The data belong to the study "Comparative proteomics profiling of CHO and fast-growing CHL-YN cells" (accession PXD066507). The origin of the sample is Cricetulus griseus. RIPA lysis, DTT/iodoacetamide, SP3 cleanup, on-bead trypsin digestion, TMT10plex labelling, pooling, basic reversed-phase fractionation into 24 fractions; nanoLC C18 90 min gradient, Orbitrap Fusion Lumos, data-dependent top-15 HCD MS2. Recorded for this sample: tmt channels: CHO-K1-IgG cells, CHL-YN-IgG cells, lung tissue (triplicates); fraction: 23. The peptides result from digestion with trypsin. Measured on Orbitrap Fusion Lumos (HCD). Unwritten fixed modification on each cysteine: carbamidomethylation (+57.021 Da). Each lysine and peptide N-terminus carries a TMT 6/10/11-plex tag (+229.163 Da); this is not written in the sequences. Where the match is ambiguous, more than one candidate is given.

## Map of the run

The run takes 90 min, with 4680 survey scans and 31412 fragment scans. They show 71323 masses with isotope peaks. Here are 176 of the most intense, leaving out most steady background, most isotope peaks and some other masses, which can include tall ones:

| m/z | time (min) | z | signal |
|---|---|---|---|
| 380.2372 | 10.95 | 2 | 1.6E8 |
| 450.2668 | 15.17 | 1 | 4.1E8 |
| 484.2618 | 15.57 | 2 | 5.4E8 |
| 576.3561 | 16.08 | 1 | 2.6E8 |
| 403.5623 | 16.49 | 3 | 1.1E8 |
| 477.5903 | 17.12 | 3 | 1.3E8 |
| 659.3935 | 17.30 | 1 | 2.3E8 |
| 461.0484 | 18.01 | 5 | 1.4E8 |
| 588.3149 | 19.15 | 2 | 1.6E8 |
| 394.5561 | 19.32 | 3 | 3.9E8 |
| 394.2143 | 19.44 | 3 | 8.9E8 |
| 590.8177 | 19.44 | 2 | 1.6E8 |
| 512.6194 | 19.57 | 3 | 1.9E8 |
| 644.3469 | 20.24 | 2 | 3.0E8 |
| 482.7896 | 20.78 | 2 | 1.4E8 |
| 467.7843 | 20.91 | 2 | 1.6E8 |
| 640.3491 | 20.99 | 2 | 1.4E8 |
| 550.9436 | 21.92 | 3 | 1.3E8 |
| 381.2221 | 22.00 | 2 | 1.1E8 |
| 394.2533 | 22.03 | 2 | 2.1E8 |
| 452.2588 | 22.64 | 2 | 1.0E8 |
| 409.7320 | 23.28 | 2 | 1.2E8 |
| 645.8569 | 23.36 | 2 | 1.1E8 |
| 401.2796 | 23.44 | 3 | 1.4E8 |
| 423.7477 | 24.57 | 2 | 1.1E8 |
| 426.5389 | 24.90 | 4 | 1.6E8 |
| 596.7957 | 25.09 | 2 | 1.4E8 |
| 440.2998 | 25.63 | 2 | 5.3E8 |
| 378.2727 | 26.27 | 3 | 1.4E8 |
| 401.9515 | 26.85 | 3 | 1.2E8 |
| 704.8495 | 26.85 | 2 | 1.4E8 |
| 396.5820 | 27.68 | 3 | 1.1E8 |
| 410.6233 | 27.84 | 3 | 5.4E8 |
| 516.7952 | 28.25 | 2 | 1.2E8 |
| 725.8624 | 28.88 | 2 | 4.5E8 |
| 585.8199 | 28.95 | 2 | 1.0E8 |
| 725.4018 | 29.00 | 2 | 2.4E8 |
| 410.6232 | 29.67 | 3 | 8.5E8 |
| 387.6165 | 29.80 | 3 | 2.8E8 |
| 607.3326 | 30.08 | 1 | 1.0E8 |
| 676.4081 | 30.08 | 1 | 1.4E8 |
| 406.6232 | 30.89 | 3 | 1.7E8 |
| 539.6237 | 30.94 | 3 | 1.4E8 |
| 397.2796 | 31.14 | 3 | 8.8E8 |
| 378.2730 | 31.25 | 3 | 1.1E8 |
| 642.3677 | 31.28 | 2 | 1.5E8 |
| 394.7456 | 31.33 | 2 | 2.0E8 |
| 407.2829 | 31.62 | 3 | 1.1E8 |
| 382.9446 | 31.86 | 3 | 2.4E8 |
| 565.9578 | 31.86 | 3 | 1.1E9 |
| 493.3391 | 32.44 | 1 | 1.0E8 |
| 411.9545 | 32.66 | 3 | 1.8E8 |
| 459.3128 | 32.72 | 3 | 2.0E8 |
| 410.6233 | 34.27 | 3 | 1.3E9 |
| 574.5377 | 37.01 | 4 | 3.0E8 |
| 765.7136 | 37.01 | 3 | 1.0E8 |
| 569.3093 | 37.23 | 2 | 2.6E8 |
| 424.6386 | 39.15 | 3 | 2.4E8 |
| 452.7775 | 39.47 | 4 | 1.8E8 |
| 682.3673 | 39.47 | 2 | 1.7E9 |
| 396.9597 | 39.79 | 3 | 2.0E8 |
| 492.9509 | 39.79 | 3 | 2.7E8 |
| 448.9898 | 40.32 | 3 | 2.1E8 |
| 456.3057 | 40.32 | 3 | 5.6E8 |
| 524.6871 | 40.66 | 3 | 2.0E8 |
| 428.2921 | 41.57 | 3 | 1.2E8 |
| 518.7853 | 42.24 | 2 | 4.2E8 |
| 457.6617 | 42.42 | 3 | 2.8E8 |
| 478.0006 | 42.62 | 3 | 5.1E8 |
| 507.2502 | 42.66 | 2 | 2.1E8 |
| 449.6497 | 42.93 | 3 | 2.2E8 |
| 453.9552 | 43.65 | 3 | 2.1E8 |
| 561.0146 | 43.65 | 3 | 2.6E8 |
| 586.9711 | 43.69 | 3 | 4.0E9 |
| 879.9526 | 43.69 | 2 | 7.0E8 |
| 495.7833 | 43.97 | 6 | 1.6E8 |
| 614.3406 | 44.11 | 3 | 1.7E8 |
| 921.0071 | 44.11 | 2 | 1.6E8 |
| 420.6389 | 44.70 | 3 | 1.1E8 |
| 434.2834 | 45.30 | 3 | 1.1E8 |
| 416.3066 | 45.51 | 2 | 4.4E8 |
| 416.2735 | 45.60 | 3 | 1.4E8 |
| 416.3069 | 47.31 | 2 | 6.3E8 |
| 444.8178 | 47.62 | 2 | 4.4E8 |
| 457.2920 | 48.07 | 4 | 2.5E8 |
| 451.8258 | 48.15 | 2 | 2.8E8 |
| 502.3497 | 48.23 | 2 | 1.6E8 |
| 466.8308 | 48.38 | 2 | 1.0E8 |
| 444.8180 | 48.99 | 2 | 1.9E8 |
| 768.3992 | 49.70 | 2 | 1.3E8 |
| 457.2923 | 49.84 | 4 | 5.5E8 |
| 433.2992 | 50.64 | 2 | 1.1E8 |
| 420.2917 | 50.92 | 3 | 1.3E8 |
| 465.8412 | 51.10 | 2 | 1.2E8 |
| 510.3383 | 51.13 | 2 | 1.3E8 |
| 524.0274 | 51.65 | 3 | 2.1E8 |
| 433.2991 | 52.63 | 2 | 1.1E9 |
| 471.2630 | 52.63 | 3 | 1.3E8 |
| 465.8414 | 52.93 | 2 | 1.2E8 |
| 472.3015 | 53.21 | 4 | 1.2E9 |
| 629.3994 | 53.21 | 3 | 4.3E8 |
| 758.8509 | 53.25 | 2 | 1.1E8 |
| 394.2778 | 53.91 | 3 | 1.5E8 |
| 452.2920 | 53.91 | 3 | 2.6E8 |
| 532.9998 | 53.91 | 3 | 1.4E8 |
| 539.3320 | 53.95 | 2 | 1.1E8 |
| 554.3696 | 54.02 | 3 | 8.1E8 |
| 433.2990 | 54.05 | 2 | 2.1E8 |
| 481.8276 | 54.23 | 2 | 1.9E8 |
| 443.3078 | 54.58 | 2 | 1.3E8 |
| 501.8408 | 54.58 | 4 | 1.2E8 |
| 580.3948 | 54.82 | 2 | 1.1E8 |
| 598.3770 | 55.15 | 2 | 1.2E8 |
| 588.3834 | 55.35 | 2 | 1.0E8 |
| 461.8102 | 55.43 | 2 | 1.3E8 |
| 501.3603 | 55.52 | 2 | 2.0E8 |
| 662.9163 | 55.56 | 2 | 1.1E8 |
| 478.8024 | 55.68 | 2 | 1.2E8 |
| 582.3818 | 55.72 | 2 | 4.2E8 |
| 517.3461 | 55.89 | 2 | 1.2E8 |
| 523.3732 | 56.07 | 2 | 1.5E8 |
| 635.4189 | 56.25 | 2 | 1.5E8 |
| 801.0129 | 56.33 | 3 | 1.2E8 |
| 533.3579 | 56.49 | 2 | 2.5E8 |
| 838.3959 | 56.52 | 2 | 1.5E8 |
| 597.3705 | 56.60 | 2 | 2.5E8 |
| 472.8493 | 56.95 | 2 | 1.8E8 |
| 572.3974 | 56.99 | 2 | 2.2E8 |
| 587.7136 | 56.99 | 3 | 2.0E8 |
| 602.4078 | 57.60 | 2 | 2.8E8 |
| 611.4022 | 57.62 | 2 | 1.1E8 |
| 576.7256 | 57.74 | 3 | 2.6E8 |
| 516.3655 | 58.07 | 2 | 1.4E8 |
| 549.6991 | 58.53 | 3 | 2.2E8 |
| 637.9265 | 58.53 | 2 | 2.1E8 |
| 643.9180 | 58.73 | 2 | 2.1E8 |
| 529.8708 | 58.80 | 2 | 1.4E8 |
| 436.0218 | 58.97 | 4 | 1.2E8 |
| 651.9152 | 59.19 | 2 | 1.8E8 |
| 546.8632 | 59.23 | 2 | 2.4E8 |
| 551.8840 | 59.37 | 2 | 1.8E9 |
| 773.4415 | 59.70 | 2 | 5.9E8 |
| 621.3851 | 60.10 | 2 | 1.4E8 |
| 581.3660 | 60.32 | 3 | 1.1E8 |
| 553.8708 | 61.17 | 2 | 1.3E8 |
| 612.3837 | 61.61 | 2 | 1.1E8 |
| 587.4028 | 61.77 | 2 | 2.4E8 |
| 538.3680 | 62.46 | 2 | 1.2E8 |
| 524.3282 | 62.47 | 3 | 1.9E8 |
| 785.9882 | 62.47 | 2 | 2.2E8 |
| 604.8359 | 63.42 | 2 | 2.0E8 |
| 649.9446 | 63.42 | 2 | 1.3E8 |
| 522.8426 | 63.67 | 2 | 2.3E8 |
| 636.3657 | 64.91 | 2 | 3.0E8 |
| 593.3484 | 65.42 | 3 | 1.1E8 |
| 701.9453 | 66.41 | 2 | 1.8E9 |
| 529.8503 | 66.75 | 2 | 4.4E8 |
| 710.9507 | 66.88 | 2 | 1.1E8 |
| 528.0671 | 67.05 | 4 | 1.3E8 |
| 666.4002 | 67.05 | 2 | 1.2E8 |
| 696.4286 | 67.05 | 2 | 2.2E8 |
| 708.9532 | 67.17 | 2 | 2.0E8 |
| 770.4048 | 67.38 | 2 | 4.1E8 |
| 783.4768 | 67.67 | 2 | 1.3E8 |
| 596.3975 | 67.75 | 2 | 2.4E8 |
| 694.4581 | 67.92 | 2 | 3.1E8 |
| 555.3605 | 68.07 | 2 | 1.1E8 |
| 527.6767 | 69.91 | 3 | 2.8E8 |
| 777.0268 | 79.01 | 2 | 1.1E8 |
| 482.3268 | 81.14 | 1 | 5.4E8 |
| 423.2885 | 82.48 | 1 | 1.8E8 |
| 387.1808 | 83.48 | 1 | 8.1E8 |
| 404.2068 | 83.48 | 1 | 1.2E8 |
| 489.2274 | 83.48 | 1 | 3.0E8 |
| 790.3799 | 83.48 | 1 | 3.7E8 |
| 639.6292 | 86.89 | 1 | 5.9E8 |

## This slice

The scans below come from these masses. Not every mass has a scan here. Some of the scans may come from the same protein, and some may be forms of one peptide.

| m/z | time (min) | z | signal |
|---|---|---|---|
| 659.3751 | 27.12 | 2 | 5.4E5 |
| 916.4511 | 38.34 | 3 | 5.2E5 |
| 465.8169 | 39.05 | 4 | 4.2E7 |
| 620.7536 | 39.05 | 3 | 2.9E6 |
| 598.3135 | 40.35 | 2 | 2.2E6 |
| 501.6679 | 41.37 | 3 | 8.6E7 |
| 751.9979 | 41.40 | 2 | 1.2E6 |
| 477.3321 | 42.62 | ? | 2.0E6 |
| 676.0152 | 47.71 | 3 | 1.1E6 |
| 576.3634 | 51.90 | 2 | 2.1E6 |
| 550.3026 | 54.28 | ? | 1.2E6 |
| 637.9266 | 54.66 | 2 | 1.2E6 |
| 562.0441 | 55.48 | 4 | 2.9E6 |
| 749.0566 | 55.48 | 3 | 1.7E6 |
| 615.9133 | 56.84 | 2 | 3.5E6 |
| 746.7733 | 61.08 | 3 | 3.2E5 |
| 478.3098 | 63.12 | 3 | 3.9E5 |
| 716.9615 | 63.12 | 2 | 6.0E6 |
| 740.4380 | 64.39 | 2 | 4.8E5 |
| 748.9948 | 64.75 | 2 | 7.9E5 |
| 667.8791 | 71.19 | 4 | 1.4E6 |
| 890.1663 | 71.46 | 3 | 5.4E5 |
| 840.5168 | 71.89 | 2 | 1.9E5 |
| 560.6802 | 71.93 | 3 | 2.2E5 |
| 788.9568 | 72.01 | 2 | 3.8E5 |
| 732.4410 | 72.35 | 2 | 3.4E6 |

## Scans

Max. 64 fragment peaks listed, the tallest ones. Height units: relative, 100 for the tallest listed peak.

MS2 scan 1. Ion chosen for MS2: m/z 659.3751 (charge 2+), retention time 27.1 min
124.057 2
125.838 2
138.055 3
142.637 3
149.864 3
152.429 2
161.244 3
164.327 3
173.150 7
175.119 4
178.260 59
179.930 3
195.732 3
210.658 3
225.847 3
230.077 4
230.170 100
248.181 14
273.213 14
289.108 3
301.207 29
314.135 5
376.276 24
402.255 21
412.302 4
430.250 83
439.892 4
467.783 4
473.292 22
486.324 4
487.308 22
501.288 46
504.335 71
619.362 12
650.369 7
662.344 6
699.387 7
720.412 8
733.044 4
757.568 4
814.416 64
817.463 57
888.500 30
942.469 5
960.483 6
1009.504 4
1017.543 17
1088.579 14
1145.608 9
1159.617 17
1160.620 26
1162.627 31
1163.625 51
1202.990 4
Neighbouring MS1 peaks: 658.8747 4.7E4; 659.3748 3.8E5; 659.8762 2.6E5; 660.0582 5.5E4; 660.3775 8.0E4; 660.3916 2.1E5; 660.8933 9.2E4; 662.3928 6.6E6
Rank 1: AEAPTDQK 0.99
Source protein: F-actin monooxygenase (Mical3, A0A9J7KAQ0)
Peak assignments: 230.170 [whole tag] | 273.213 [a1] | 301.207 [b1] | 314.135 [internal-PTD] | 376.276 [y1] | 402.255 [a2] | 430.250 [b2] | 473.292 [a3] | 486.324 [y2-H2O] | 487.308 [y2-NH3] | 501.288 [b3] | 504.335 [y2] | 619.362 [y3] | 650.369 [p-H2O++] | 699.387 [b5] | 720.412 [y4] | 814.416 [b6] | 817.463 [y5] | 888.500 [y6] | 942.469 [b7] | 1017.543 [y7]

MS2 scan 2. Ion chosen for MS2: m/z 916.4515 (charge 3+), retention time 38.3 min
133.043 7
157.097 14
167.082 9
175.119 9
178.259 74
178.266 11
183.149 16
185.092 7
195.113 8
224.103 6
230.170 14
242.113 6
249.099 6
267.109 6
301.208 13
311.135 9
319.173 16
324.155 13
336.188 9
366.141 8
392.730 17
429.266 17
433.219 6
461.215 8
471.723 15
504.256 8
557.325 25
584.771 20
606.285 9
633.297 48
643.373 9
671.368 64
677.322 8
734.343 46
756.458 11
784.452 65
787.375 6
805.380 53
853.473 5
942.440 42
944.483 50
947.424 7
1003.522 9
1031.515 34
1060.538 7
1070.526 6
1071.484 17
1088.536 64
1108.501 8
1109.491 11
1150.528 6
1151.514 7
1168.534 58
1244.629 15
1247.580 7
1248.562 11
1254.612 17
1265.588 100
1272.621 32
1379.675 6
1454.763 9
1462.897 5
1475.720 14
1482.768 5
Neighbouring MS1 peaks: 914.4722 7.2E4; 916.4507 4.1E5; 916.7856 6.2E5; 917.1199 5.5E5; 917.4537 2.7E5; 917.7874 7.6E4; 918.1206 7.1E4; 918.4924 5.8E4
Rank 1: AQQNLCSGPSPLPPEHAGAGTEGSR 0.99
Source protein: Phostensin (Ppp1r18, G3HQQ2)
Peak assignments: 133.043 [imm(C(cam))] | 157.097 [internal-PS-CO] | 167.082 [internal-PS-H2O] | 175.119 [y1] | 185.092 [internal-PS] | 195.113 [internal-PP] | 224.103 [internal-SGP-H2O] | 230.170 [whole tag] | 242.113 [internal-SGP] | 249.099 [internal-EH-H2O] | 267.109 [internal-EH] | 301.208 [b1] | 319.173 [y3] | 324.155 [internal-PPE] | 429.266 [b2] | 461.215 [internal-PPEH] | 471.723 [y10++] | 557.325 [b3] | 584.771 [y12++] | 606.285 [y6] | 633.297 [y13++] | 643.373 [a4] | 671.368 [b4] | 677.322 [y7] | 734.343 [y8] | 756.458 [a5] | 784.452 [b5] | 787.375 [y9-H2O] | 805.380 [y9] | 942.440 [y10] | 944.483 [b6] | 1003.522 [a7] | 1031.515 [b7] | 1060.538 [a8] | 1070.526 [b8-H2O] | 1071.484 [y11] | 1088.536 [b8] | 1150.528 [y12-H2O] | 1151.514 [y12-NH3] | 1168.534 [y12] | 1244.629 [a10] | 1247.580 [y13-H2O] | 1248.562 [y13-NH3] | 1254.612 [b10-H2O] | 1265.588 [y13] | 1272.621 [b10] | 1454.763 [a12] | 1475.720 [y15] | 1482.768 [b12]

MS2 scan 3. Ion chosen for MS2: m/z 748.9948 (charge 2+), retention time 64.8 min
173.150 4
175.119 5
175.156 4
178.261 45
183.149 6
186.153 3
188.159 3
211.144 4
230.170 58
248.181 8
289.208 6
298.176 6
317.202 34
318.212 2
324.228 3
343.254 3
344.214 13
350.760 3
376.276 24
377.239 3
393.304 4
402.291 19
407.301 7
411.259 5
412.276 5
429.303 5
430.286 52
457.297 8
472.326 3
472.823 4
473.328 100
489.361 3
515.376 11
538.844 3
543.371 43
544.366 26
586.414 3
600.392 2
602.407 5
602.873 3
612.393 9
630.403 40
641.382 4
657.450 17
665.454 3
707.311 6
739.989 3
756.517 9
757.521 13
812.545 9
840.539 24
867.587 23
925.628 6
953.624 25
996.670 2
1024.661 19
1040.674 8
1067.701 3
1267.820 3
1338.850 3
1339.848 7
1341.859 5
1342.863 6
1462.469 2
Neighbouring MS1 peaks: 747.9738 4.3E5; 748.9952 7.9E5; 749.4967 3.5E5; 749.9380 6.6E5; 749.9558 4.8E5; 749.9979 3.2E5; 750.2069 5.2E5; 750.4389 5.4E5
Rank 1: SLISPILAPK 0.99
Source protein: DNA-binding protein RFX5 (Rfx5, G3H301)
Peak assignments: 183.149 [internal-PI-CO] | 211.144 [internal-PI] | 230.170 [whole tag] | 289.208 [a1] | 298.176 [internal-ISP] | 317.202 [b1] | 324.228 [internal-PIL] | 376.276 [y1] | 402.291 [a2] | 411.259 [internal-LISP] | 412.276 [b2-H2O] | 430.286 [b2] | 473.328 [y2] | 515.376 [a3] | 543.371 [b3] | 544.366 [y3] | 602.407 [a4] | 612.393 [b4-H2O] | 630.403 [b4] | 657.450 [y4] | 739.989 [p-H2O++] | 812.545 [a6] | 840.539 [b6] | 867.587 [y6] | 925.628 [a7] | 953.624 [b7] | 996.670 [a8] | 1024.661 [b8] | 1067.701 [y8]

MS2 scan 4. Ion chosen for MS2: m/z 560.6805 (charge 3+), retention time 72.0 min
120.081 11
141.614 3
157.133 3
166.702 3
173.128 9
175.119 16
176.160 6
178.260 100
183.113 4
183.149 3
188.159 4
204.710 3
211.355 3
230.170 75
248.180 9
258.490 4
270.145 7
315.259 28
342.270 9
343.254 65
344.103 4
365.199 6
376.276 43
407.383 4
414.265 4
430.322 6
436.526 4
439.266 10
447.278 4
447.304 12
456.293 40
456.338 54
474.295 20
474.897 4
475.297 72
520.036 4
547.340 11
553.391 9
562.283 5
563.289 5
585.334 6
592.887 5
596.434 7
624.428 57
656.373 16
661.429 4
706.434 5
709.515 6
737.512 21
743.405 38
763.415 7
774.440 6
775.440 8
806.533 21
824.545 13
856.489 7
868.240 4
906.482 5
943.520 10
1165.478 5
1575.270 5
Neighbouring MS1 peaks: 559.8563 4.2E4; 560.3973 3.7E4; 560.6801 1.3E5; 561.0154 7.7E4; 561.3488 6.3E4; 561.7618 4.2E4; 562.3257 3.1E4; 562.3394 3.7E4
Rank 1: LLPALSLSAEPALR 0.99
Source protein: tRNA (guanosine(18)-2'-O)-methyltransferase TARBP1 (A0A8C2MDH4)
Peak assignments: 175.119 [y1] | 230.170 [whole tag] | 315.259 [a1] | 343.254 [b1] | 439.266 [y4-NH3] | 456.293 [y4] | 456.338 [b2] | 553.391 [b3] | 585.334 [y5] | 596.434 [a4] | 624.428 [b4] | 656.373 [y6] | 709.515 [a5] | 737.512 [b5] | 743.405 [y7] | 806.533 [b6-H2O] | 824.545 [b6] | 856.489 [y8] | 943.520 [y9]

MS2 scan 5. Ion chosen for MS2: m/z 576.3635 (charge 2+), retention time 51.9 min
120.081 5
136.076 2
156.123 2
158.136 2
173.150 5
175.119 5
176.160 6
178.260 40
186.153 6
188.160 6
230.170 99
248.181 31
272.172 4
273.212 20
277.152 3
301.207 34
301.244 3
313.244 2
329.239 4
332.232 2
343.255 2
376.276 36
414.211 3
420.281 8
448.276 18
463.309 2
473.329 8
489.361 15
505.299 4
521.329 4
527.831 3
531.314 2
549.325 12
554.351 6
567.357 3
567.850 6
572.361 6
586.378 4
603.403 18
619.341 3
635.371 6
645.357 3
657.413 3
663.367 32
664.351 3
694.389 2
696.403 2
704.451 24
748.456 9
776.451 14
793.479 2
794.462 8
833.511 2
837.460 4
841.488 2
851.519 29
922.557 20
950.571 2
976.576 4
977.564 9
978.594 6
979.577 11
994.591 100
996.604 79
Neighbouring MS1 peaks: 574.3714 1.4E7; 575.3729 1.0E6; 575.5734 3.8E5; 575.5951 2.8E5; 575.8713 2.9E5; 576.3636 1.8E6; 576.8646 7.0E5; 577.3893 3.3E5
Rank 1: AFGASIK 0.65; or FAGASIK 0.10; or something unlisted 0.25
The peaks leave doubt about the order of one residue pair.
Peak assignments, assuming the first: 120.081 [imm(F)] | 230.170 [whole tag] | 273.212 [a1] | 301.207 [b1] | 376.276 [y1] | 420.281 [a2] | 448.276 [b2] | 489.361 [y2] | 505.299 [b3] | 567.357 [p-H2O++] | 567.850 [p-NH3++] | 635.371 [a5] | 645.357 [b5-H2O] | 663.367 [b5] | 704.451 [y5] | 748.456 [a6] | 776.451 [b6] | 833.511 [y6-H2O] | 851.519 [y6]

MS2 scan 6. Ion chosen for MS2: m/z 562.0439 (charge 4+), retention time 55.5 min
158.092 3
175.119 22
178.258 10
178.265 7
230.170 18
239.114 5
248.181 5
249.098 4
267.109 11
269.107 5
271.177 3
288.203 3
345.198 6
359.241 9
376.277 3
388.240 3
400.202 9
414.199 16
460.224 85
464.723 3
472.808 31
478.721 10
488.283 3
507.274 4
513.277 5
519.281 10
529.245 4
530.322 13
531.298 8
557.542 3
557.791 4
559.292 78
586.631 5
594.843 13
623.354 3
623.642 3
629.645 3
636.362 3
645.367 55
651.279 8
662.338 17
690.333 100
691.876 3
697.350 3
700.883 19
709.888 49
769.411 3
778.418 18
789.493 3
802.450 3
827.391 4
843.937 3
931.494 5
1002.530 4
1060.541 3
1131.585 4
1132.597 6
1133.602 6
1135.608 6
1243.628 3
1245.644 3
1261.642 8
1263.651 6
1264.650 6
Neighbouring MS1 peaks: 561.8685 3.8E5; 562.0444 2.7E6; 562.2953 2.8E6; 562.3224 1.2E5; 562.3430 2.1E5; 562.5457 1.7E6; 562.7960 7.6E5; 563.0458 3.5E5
Rank 1: DDVMHETEDVKEAIR 0.99
Source protein: Cytochrome b-c1 complex subunit 7 (LOC100762374, A0A8C2MX17)
Peak assignments: 158.092 [y1-NH3] | 175.119 [y1] | 230.170 [whole tag] | 239.114 [internal-HE-CO] | 249.098 [internal-HE-H2O] | 267.109 [internal-HE] | 269.107 [internal-MH] | 271.177 [y2-NH3] | 288.203 [y2] | 345.198 [b1] | 359.241 [y3] | 414.199 [b5++] | 460.224 [b2] | 472.808 [y6++] | 478.721 [b6++] | 488.283 [y4] | 519.281 [y11+++] | 529.245 [b7++] | 530.322 [y7++] | 531.298 [a3] | 557.542 [p-H2O++++] | 557.791 [p-NH3++++] | 559.292 [b3] | 586.631 [b11+++] | 594.843 [y8++] | 629.645 [b12+++] | 636.362 [y9-H2O++] | 645.367 [y9++] | 651.279 [b9++] | 662.338 [a4] | 690.333 [b4] | 700.883 [y10-H2O++] | 709.888 [y10++] | 769.411 [y11-H2O++] | 778.418 [y11++] | 827.391 [b5] | 843.937 [y12++]

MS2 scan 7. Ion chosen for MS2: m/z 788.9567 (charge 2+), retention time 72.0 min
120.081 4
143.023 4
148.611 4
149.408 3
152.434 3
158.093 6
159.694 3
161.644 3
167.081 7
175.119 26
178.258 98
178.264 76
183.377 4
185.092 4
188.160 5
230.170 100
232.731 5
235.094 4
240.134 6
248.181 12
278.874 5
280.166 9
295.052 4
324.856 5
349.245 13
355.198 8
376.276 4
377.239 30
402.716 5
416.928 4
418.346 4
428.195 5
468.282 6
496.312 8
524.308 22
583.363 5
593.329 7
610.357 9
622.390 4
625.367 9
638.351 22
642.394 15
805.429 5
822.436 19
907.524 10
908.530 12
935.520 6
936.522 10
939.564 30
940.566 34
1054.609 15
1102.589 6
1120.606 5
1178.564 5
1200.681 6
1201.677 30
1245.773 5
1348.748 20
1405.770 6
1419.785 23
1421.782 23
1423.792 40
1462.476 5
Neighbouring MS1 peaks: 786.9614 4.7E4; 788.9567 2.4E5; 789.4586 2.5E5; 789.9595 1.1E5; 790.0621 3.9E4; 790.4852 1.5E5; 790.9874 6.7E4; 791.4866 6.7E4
Rank 1: FFNPSIPSLGLR 0.99
Source protein: Glycerol-3-phosphate acyltransferase 1, mitochondrial (Gpam, A0A8C2MXE3)
Peak assignments: 120.081 [imm(F)] | 158.093 [y1-NH3] | 175.119 [y1] | 230.170 [whole tag] | 349.245 [a1] | 355.198 [internal-PSLG] | 377.239 [b1] | 468.282 [internal-PSLGL] | 496.312 [a2] | 524.308 [b2] | 610.357 [a3] | 625.367 [y6-NH3] | 638.351 [b3] | 642.394 [y6] | 822.436 [b5] | 907.524 [a6] | 935.520 [b6] | 939.564 [y9] | 940.566 [y9 M+1] | 1102.589 [b8-NH3] | 1200.681 [y11]

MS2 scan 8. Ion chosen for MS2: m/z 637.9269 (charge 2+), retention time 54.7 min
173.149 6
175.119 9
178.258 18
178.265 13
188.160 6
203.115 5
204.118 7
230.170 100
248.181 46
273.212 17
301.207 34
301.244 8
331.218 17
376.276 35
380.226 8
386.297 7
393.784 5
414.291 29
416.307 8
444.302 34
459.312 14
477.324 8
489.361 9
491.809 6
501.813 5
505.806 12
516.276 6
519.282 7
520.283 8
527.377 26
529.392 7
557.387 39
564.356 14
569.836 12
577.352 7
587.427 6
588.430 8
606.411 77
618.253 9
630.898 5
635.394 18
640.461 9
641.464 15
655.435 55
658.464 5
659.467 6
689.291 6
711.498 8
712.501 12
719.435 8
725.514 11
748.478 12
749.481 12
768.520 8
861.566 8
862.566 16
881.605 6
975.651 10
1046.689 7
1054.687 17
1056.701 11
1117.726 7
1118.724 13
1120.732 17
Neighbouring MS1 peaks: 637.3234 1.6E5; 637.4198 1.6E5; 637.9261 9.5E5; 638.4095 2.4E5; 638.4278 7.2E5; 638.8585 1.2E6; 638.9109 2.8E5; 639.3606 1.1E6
Rank 1: AILIASTK 0.99
Source protein: F-actin monooxygenase (Mical3, A0A9J7KAQ0)
Peak assignments: 230.170 [whole tag] | 273.212 [a1] | 301.207 [b1] | 376.276 [y1] | 386.297 [a2] | 414.291 [b2] | 459.312 [y2-H2O] | 477.324 [y2] | 527.377 [b3] | 564.356 [y3] | 635.394 [y4] | 640.461 [b4] | 711.498 [b5] | 748.478 [y5] | 861.566 [y6]

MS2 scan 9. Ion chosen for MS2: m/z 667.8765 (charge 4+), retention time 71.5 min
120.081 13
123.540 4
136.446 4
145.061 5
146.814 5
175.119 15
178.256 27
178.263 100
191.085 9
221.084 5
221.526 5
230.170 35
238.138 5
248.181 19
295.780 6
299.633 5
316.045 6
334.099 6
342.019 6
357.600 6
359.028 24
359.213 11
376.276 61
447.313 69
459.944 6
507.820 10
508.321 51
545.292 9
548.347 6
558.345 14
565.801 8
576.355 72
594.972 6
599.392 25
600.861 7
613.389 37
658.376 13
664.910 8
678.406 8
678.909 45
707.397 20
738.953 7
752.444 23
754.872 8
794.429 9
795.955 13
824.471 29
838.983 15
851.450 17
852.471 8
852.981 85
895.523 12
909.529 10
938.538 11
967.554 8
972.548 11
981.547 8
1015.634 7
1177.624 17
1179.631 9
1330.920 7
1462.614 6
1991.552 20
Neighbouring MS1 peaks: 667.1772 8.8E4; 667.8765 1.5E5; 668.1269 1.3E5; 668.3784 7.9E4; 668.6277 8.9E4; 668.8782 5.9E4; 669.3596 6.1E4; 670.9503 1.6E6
Rank 1: EWIKPIMFSGGIGSMEAK 0.99
Source protein: Phosphoribosylformylglycinamidine synthase (Pfas, A0A8C2QDY9)
Peak assignments: 120.081 [imm(F)] | 145.061 [internal-SG] | 230.170 [whole tag] | 359.213 [b1] | 376.276 [y1] | 447.313 [y2] | 508.321 [b4++] | 545.292 [b2] | 558.345 [y3-H2O] | 576.355 [y3] | 613.389 [b6++] | 658.376 [b3] | 678.909 [b7++] | 707.397 [y4] | 752.444 [b8++] | 794.429 [y5] | 795.955 [b9++] | 824.471 [b10++] | 851.450 [y6] | 852.981 [b11++] | 909.529 [b12++] | 972.548 [b14-H2O++] | 981.547 [b14++] | 1015.634 [b4]

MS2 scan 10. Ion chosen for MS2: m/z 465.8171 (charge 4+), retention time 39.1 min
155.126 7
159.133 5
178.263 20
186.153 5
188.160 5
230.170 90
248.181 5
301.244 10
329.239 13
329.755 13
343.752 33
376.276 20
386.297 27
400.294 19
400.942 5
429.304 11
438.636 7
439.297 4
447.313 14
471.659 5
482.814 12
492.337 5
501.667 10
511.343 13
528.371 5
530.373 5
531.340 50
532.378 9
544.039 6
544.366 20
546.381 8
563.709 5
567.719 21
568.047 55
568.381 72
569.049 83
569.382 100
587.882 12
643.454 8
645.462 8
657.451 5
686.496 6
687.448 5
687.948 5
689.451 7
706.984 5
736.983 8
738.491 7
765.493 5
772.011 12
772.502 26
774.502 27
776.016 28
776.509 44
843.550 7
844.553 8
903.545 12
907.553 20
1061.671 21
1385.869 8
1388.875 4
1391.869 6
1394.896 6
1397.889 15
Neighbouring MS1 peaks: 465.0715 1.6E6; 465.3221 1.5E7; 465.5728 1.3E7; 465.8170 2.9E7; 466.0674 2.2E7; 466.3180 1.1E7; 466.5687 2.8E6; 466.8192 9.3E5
Rank 1: VKLPSGSKK 0.99
Source protein: Large ribosomal subunit protein uL2 (Rpl8, A0A8C2QD22)
Peak assignments: 230.170 [whole tag] | 301.244 [a1] | 329.239 [b1] | 343.752 [b2++] | 376.276 [y1] | 400.294 [b3++] | 439.297 [y4++] | 482.814 [y5++] | 492.337 [b5++] | 511.343 [y8+++] | 531.340 [y6++] | 587.882 [y7++] | 686.496 [b2] | 1061.671 [y6]

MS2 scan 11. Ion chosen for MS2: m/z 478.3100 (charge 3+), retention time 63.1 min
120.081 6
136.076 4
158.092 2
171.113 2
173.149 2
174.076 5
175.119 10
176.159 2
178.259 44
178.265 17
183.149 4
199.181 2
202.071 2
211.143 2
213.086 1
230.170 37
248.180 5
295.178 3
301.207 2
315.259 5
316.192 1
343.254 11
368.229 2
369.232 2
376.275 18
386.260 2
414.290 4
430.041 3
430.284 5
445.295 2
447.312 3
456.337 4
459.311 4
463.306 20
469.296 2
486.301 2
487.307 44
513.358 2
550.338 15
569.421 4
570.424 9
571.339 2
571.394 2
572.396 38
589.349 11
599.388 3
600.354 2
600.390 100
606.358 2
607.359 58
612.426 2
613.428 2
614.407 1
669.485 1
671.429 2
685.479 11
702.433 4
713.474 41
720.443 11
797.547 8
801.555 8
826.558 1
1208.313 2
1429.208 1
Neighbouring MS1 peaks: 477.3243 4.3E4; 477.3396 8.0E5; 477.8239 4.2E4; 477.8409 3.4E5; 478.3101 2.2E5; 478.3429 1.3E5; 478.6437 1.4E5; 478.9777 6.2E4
Rank 1: LSGLIIGSSK 0.99
Source protein: La-related protein 4B isoform X1 (Larp4b, A0A9J7FI18)
Peak assignments: 171.113 [internal-GL] | 230.170 [whole tag] | 295.178 [y4-H2O++] | 315.259 [a1] | 343.254 [b1] | 376.275 [y1] | 430.284 [b2] | 445.295 [y2-H2O] | 459.311 [a3] | 463.306 [y2] | 469.296 [b3-H2O] | 487.307 [b3] | 550.338 [y3] | 572.396 [a4] | 589.349 [y4-H2O] | 600.390 [b4] | 607.359 [y4] | 685.479 [a5] | 702.433 [y5-H2O] | 713.474 [b5] | 720.443 [y5] | 826.558 [b6]

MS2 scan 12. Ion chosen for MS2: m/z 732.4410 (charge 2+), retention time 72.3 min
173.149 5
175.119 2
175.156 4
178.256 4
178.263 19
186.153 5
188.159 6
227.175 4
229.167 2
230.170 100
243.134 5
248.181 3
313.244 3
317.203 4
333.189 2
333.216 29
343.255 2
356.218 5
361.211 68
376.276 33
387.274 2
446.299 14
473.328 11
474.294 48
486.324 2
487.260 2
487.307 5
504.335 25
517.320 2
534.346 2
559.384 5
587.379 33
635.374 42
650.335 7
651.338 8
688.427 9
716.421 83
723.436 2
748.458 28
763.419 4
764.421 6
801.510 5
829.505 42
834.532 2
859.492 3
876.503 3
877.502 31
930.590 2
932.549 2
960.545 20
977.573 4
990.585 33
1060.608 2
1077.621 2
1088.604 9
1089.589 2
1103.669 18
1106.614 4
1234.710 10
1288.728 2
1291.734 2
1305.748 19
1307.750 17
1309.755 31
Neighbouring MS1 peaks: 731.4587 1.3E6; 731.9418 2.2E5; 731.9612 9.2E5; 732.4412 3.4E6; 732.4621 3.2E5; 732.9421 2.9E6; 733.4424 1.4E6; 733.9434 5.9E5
Rank 1: MILEIMQK 0.99
Source protein: Insulin-like growth factor 2 mRNA-binding protein 2 (Igf2bp2, A0A9J7FV91)
Peak assignments: 227.175 [internal-IL] | 230.170 [whole tag] | 243.134 [internal-LE] | 333.216 [a1] | 356.218 [internal-ILE] | 361.211 [b1] | 376.276 [y1] | 446.299 [a2] | 474.294 [b2] | 486.324 [y2-H2O] | 487.260 [internal-LEIM] | 487.307 [y2-NH3] | 504.335 [y2] | 559.384 [a3] | 587.379 [b3] | 635.374 [y3] | 688.427 [a4] | 716.421 [b4] | 723.436 [p-H2O++] | 748.458 [y4] | 801.510 [a5] | 829.505 [b5] | 859.492 [y5-H2O] | 877.502 [y5] | 932.549 [a6] | 960.545 [b6] | 990.585 [y6] | 1060.608 [a7] | 1088.604 [b7] | 1103.669 [y7]

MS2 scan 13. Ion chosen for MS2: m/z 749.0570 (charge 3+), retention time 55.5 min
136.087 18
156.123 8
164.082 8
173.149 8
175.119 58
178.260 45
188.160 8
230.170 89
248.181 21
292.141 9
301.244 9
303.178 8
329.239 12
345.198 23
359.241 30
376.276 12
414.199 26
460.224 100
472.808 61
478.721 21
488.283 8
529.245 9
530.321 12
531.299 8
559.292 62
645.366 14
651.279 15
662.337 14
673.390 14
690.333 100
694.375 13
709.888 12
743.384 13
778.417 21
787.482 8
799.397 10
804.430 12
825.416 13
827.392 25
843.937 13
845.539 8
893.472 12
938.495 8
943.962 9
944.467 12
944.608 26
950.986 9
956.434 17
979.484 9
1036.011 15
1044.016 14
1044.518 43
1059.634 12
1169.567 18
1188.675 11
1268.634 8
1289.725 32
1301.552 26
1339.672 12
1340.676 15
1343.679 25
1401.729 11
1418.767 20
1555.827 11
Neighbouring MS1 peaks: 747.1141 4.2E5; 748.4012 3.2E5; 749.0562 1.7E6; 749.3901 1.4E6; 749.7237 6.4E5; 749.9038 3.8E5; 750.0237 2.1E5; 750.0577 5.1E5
The same neutral mass as scan 6, at another charge and at about the same time. The peaks in common include that scan's y3, y4, y6++, y7++, y9++, y10++, y11++ and y12++.
Rank 1: DDVMHETEDVKEAIR 0.99
Source protein: Cytochrome b-c1 complex subunit 7 (LOC100762374, A0A8C2MX17)
Peak assignments: 175.119 [y1] | 230.170 [whole tag] | 345.198 [b1] | 359.241 [y3] | 414.199 [b5++] | 460.224 [b2] | 472.808 [y6++] | 478.721 [b6++] | 488.283 [y4] | 529.245 [b7++] | 530.321 [y7++] | 531.299 [a3] | 559.292 [b3] | 645.366 [y9++] | 651.279 [b9++] | 662.337 [a4] | 690.333 [b4] | 709.888 [y10++] | 743.384 [p-NH3+++] | 778.417 [y11++] | 799.397 [a5] | 827.392 [b5] | 843.937 [y12++] | 845.539 [y5] | 893.472 [y13++] | 943.962 [b12++] | 944.467 [b12++ M+1] | 944.608 [y6] | 950.986 [y14++] | 956.434 [b6] | 979.484 [b13++] | 1059.634 [y7] | 1188.675 [y8] | 1289.725 [y9] | 1301.552 [b9] | 1401.729 [y10-NH3] | 1418.767 [y10] | 1555.827 [y11]
Probably mixed in: VCALMSCAK, 2+, precursor 749.40. Ions: 376.276 [y1] | 673.390 [b4] | 694.375 [y4] | 804.430 [b5] | 825.416 [y5] | 938.495 [y6] | 1169.567 [y8]

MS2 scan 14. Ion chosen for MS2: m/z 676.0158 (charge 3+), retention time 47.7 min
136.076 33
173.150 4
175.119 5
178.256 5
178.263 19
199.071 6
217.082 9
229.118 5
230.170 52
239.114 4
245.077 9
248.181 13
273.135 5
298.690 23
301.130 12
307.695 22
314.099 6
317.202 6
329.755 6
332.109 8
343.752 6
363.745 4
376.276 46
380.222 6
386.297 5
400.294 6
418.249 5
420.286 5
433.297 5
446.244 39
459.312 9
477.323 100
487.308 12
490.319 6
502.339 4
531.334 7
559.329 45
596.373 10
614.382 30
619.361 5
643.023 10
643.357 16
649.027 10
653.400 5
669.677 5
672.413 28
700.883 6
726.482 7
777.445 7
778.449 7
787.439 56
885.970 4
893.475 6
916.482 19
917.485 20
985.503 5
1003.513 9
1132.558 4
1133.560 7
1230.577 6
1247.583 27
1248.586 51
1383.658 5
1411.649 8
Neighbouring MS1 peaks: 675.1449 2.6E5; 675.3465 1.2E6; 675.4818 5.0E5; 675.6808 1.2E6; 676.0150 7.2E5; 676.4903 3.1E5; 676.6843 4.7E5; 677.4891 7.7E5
Rank 1: unknown
Several fragments fit a peptide of similar m/z: SEILDESEDYHTK, 3+, precursor 675.35. Ions: 376.276 [y1] | 446.244 [b2] | 477.323 [y2] | 559.329 [b3] | 614.382 [y3] | 672.413 [b4] | 777.445 [y4] | 787.439 [b5] | 916.482 [b6] | 1003.513 [b7] | 1132.558 [b8] | 1247.583 [b9]

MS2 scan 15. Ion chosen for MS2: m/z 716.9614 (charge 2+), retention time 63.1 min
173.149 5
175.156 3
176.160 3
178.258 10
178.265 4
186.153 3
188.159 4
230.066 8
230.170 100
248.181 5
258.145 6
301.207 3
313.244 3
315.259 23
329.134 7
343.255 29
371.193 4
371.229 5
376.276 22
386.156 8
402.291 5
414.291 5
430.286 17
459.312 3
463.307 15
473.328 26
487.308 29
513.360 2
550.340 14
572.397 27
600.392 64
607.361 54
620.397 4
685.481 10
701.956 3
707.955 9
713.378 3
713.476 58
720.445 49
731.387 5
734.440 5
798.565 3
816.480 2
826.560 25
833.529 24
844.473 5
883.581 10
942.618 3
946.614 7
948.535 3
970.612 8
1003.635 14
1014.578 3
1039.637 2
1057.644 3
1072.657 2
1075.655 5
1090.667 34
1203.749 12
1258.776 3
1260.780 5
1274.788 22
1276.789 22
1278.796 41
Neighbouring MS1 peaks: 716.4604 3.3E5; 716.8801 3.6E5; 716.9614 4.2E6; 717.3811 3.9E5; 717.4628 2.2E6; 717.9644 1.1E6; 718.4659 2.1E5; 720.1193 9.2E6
Same neutral mass as scan 11, in a different charge state and at about the same time. Recurring here: scan 11's b4, b5, b6, y1, y2, y3, y4 and y5.
Rank 1: LSGLIIGSSK 0.99
Source protein: La-related protein 4B isoform X1 (Larp4b, A0A9J7FI18)
Peak assignments: 230.170 [whole tag] | 258.145 [internal-SGL] | 315.259 [a1] | 343.255 [b1] | 371.229 [internal-SGLI] | 376.276 [y1] | 402.291 [a2] | 430.286 [b2] | 459.312 [a3] | 463.307 [y2] | 487.308 [b3] | 550.340 [y3] | 572.397 [a4] | 600.392 [b4] | 607.361 [y4] | 685.481 [a5] | 707.955 [p-H2O++] | 713.476 [b5] | 720.445 [y5] | 798.565 [a6] | 826.560 [b6] | 833.529 [y6] | 883.581 [b7] | 942.618 [a8] | 946.614 [y7] | 970.612 [b8] | 1003.635 [y8] | 1039.637 [b9-H2O] | 1057.644 [b9] | 1072.657 [y9-H2O] | 1090.667 [y9]

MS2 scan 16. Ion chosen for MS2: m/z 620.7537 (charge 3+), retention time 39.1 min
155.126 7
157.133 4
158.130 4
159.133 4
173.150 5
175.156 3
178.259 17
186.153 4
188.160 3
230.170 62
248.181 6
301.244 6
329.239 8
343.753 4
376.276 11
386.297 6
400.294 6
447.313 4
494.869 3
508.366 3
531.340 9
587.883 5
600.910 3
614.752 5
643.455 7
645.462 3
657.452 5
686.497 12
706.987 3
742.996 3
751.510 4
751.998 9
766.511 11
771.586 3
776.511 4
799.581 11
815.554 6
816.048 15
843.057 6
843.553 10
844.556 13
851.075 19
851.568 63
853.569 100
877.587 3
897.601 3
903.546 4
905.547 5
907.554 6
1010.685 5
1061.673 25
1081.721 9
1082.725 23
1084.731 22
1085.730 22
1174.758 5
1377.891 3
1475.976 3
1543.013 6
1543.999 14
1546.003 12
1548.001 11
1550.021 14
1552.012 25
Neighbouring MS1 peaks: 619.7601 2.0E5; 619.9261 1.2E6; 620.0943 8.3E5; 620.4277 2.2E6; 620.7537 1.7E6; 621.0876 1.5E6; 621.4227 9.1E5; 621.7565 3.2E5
Same neutral mass as scan 10, in a different charge state and at about the same time. Recurring here: that scan's b1, b2, b2++, b3++, y1, y6, y6++ and y7++.
Rank 1: VKLPSGSKK 0.99
Source protein: Large ribosomal subunit protein uL2 (Rpl8, A0A8C2QD22)
Peak assignments: 230.170 [whole tag] | 301.244 [a1] | 329.239 [b1] | 343.753 [b2++] | 376.276 [y1] | 400.294 [b3++] | 531.340 [y6++] | 587.883 [y7++] | 614.752 [p-H2O+++] | 686.497 [b2] | 742.996 [b8++] | 766.511 [y8++] | 771.586 [a3] | 799.581 [b3] | 877.587 [y4] | 1061.673 [y6] | 1174.758 [y7]

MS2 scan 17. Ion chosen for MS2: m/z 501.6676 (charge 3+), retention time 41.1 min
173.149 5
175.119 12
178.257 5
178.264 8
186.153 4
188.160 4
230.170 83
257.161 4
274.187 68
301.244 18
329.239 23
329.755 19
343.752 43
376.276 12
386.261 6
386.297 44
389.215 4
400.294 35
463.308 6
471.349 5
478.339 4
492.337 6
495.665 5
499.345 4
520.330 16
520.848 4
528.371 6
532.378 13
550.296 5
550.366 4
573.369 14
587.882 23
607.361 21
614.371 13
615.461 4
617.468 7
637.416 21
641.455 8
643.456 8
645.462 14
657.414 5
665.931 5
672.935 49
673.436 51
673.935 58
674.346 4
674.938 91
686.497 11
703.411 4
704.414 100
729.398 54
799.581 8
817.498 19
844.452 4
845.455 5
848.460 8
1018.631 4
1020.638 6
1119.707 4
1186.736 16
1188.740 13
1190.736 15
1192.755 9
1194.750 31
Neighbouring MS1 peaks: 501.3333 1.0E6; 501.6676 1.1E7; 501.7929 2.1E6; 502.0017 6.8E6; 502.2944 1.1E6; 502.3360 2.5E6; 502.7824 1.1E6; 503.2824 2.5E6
Against scan 16, this peptide measures about 357.26 Da lighter. Recurring here: that scan's b1, b2, b2++, b3, b3++ and y1. Moved by the same mass, divided by the ion's charge: that scan's y4 to 520.330 (y3 here), y6 to 704.414 (y5 here), y7 to 817.498 (y6 here), y8++ to 587.882 (y7++ here).
Rank 1: VKLPSGSK 0.99
Source protein: Large ribosomal subunit protein uL2 (Rpl8, A0A8C2QD22)
Peak assignments: 230.170 [whole tag] | 301.244 [a1] | 329.239 [b1] | 343.752 [b2++] | 376.276 [y1] | 400.294 [b3++] | 463.308 [y2] | 492.337 [b5++] | 495.665 [p-H2O+++] | 520.330 [y3] | 520.848 [b6++] | 587.882 [y7++] | 607.361 [y4] | 686.497 [b2] | 704.414 [y5] | 799.581 [b3] | 817.498 [y6]

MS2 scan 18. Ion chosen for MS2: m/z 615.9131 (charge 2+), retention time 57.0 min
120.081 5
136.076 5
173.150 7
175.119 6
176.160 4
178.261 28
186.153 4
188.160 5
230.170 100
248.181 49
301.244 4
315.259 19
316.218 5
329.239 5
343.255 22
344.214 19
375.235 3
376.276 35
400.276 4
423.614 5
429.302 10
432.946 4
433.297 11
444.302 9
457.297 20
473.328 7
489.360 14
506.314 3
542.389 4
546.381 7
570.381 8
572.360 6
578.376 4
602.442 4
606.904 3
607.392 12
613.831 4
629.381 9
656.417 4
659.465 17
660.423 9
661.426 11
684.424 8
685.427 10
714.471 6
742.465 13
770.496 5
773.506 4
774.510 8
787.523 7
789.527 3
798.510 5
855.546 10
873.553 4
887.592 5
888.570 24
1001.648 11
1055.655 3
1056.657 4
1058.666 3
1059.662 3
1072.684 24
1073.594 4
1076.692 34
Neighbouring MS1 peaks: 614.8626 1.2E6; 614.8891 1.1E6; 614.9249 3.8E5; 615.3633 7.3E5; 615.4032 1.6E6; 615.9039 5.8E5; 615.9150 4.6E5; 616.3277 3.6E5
Rank 1: ITQGLLK 0.98
Source protein: Phosphoribosylformylglycinamidine synthase (Pfas, A0A8C2QDY9)
Peak assignments: 230.170 [whole tag] | 315.259 [a1] | 343.255 [b1] | 376.276 [y1] | 444.302 [b2] | 489.360 [y2] | 572.360 [b3] | 602.442 [y3] | 606.904 [p-H2O++] | 629.381 [b4] | 659.465 [y4] | 714.471 [a5] | 742.465 [b5] | 770.496 [y5-NH3] | 787.523 [y5] | 855.546 [b6] | 888.570 [y6]

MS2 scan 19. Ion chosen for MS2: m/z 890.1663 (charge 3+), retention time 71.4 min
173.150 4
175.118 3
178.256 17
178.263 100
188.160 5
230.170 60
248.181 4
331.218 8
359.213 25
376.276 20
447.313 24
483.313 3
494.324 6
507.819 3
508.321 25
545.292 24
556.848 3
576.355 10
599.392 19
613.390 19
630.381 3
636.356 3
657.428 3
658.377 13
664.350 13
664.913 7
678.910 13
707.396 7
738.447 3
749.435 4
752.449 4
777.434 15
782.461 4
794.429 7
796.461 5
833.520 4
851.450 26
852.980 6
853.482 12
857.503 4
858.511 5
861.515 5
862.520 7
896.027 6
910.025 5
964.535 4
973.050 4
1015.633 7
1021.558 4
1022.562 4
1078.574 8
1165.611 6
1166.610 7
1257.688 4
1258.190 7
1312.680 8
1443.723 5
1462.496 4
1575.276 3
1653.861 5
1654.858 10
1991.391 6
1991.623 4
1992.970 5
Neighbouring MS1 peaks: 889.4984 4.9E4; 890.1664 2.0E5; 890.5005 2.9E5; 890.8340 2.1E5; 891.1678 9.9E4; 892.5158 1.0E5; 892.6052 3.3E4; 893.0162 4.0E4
Same neutral mass as scan 9, in a different charge state and at about the same time. Recurring here: that scan's b8++, b11++, y1, y2, y3, y4, y5 and y6.
Rank 1: EWIKPIMFSGGIGSMEAK 0.99
Source protein: Phosphoribosylformylglycinamidine synthase (Pfas, A0A8C2QDY9)
Peak assignments: 230.170 [whole tag] | 331.218 [a1] | 359.213 [b1] | 376.276 [y1] | 447.313 [y2] | 508.321 [b4++] | 545.292 [b2] | 556.848 [b5++] | 576.355 [y3] | 613.390 [b6++] | 630.381 [a3] | 657.428 [internal-WIK] | 658.377 [b3] | 678.910 [b7++] | 707.396 [y4] | 752.449 [b8++] | 794.429 [y5] | 851.450 [y6] | 852.980 [b11++] | 853.482 [b11++ M+1] | 964.535 [y7] | 1015.633 [b4] | 1021.558 [y8] | 1022.562 [y8 M+1] | 1078.574 [y9] | 1165.611 [y10] | 1166.610 [y10 M+1] | 1312.680 [y11] | 1443.723 [y12] | 1653.861 [y14]

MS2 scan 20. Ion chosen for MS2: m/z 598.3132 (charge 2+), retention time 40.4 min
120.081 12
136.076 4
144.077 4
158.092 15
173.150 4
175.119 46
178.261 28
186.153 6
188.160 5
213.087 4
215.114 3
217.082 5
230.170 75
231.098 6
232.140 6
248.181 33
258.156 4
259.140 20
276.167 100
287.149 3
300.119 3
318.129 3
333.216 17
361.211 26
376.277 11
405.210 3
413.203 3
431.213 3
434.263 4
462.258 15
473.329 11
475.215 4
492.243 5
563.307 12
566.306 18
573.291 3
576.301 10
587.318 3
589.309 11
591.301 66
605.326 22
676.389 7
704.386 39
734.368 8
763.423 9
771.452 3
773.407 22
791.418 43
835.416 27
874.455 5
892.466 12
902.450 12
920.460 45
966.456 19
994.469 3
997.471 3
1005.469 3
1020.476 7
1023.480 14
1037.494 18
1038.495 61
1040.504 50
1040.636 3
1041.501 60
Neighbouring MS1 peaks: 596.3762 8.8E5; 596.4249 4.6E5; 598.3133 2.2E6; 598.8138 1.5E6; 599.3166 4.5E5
Rank 1: MTELSETR 0.99
Source protein: Phosphatidylinositide phosphatase SAC2 isoform X4 (Inpp5f, A0A9J7JF83)
Peak assignments: 158.092 [y1-NH3] | 175.119 [y1] | 213.087 [internal-TE-H2O] | 217.082 [internal-SE] | 230.170 [whole tag] | 231.098 [internal-TE] | 258.156 [y2-H2O] | 259.140 [y2-NH3] | 276.167 [y2] | 300.119 [internal-SET-H2O] | 318.129 [internal-SET] | 333.216 [a1] | 361.211 [b1] | 405.210 [y3] | 431.213 [internal-TELS] | 434.263 [a2] | 462.258 [b2] | 475.215 [y4-NH3] | 492.243 [y4] | 563.307 [a3] | 573.291 [b3-H2O] | 587.318 [y5-H2O] | 589.309 [p-H2O++] | 591.301 [b3] | 605.326 [y5] | 676.389 [a4] | 704.386 [b4] | 734.368 [y6] | 763.423 [a5] | 773.407 [b5-H2O] | 791.418 [b5] | 835.416 [y7] | 892.466 [a6] | 902.450 [b6-H2O] | 920.460 [b6]

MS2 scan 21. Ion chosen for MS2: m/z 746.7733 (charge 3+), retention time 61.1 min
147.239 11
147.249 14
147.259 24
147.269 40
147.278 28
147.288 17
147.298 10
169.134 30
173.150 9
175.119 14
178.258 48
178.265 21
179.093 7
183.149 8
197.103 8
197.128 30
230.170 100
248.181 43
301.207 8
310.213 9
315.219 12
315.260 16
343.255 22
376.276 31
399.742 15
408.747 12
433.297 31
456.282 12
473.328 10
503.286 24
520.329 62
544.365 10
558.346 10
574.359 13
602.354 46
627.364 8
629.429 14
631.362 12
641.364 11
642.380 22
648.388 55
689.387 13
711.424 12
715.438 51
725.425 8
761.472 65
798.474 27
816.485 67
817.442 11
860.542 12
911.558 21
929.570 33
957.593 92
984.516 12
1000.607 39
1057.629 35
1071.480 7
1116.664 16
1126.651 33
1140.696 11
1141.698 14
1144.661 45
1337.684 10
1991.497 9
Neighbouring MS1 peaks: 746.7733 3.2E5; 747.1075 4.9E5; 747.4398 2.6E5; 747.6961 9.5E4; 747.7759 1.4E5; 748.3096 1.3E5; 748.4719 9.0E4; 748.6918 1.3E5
Rank 1: ICVITLAGSHPVLQSGK 0.99
Source protein: Protein Abitram (Abitram, G3H9F6)
Peak assignments: 169.134 [internal-PV-CO] | 197.128 [internal-PV] | 230.170 [whole tag] | 310.213 [internal-PVL] | 315.260 [a1] | 343.255 [b1] | 376.276 [y1] | 433.297 [y2] | 503.286 [b2] | 520.329 [y3] | 574.359 [a3] | 602.354 [b3] | 631.362 [y4-NH3] | 641.364 [b10++] | 648.388 [y4] | 715.438 [b4] | 761.472 [y5] | 798.474 [b5-H2O] | 816.485 [b5] | 860.542 [y6] | 911.558 [b6-H2O] | 929.570 [b6] | 957.593 [y7] | 1000.607 [b7] | 1057.629 [b8] | 1116.664 [a9] | 1126.651 [b9-H2O] | 1144.661 [b9]

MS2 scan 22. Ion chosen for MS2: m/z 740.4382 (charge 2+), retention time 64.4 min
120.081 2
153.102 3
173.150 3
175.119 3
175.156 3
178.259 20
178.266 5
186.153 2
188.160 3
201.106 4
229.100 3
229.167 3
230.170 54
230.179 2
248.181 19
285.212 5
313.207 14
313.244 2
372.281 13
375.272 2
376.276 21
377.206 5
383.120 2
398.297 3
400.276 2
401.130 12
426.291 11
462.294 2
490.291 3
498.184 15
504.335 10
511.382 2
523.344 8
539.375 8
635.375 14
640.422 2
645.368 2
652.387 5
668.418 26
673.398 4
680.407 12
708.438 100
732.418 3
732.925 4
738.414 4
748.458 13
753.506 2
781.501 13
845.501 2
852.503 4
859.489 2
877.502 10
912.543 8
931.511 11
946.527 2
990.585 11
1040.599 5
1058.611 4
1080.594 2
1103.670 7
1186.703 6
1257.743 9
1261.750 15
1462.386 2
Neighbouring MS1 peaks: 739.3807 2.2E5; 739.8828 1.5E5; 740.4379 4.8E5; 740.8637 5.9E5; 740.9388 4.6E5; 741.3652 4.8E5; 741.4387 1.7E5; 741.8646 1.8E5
Compared with scan 12, the neutral mass is about 15.99 Da heavier. Shared peaks include that scan's y1, y2, y3, y4, y5, y6 and y7. Moved by the same mass: that scan's b1 to 377.206, b2 to 490.291, b4 to 732.418, b5 to 845.501.
Rank 1: M[Oxidation]ILEIMQK 0.99
Source protein: Insulin-like growth factor 2 mRNA-binding protein 2 (Igf2bp2, A0A9J7FV91)
Peak assignments: 230.170 [whole tag] | 376.276 [y1] | 377.206 [b1] | 426.291 [b2-CH4SO] | 462.294 [a2] | 490.291 [b2] | 504.335 [y2] | 539.375 [b3-CH4SO] | 635.375 [y3] | 668.418 [b4-CH4SO] | 708.438 [p-CH4SO++] | 732.418 [b4] | 748.458 [y4] | 781.501 [b5-CH4SO] | 845.501 [b5] | 859.489 [y5-H2O] | 877.502 [y5] | 912.543 [b6-CH4SO] | 990.585 [y6] | 1040.599 [b7-CH4SO] | 1103.670 [y7]

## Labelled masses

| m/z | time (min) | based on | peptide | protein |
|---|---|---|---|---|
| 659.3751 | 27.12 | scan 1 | AEAPTDQK | Mical3 |
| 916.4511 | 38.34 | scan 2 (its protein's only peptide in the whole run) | AQQNLCSGPSPLPPEHAGAGTEGSR | Ppp1r18 (rests on one peptide) |
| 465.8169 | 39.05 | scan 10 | VKLPSGSKK | Rpl8 |
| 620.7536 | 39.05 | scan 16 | VKLPSGSKK | Rpl8 |
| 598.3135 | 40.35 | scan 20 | MTELSETR | Inpp5f |
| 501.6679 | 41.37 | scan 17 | VKLPSGSK | Rpl8 |
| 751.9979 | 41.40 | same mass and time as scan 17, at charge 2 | VKLPSGSK | Rpl8 |
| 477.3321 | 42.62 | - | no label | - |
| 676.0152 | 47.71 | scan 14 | no label | - |
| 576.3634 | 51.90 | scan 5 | AFGASIK (uncertain) | - |
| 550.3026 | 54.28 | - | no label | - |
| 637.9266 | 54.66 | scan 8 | AILIASTK | Mical3 |
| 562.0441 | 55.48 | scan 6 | DDVMHETEDVKEAIR | Cytochrome b-c1 complex subunit 7 (A0A8C2MX17) |
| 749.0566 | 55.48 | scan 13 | DDVMHETEDVKEAIR | Cytochrome b-c1 complex subunit 7 (A0A8C2MX17) |
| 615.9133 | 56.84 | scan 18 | ITQGLLK | Pfas |
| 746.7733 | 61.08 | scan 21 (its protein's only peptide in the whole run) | ICVITLAGSHPVLQSGK | Abitram (rests on one peptide) |
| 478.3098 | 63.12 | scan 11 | LSGLIIGSSK | Larp4b |
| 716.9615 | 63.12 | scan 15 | LSGLIIGSSK | Larp4b |
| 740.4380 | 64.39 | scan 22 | M[Oxidation]ILEIMQK | Igf2bp2 |
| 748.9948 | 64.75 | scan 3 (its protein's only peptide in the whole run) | SLISPILAPK | Rfx5 (rests on one peptide) |
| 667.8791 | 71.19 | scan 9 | EWIKPIMFSGGIGSMEAK | Pfas |
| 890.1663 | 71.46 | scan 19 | EWIKPIMFSGGIGSMEAK | Pfas |
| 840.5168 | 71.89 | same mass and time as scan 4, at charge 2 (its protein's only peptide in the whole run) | LLPALSLSAEPALR | tRNA (guanosine(18)-2'-O)-methyltransferase TARBP1 (A0A8C2MDH4) (rests on one peptide) |
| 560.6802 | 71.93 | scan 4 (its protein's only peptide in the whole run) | LLPALSLSAEPALR | tRNA (guanosine(18)-2'-O)-methyltransferase TARBP1 (A0A8C2MDH4) (rests on one peptide) |
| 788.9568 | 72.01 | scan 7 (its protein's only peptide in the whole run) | FFNPSIPSLGLR | Gpam (rests on one peptide) |
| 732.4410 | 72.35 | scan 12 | MILEIMQK | Igf2bp2 |

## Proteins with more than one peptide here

- Scans 1 and 8: 2 peptides of F-actin monooxygenase (Mical3, A0A9J7KAQ0). These scans cover residues 641-648 and 1212-1219 of its 2035 residues.
- Scans 9, 18 and 19: 2 peptides of Phosphoribosylformylglycinamidine synthase (Pfas, A0A8C2QDY9). These scans cover residues 419-436 and 894-900 of its 1338 residues.
- Scans 10, 16 and 17: 2 peptides of Large ribosomal subunit protein uL2 (Rpl8, A0A8C2QD22). These scans cover residues 148-156 of its 264 residues.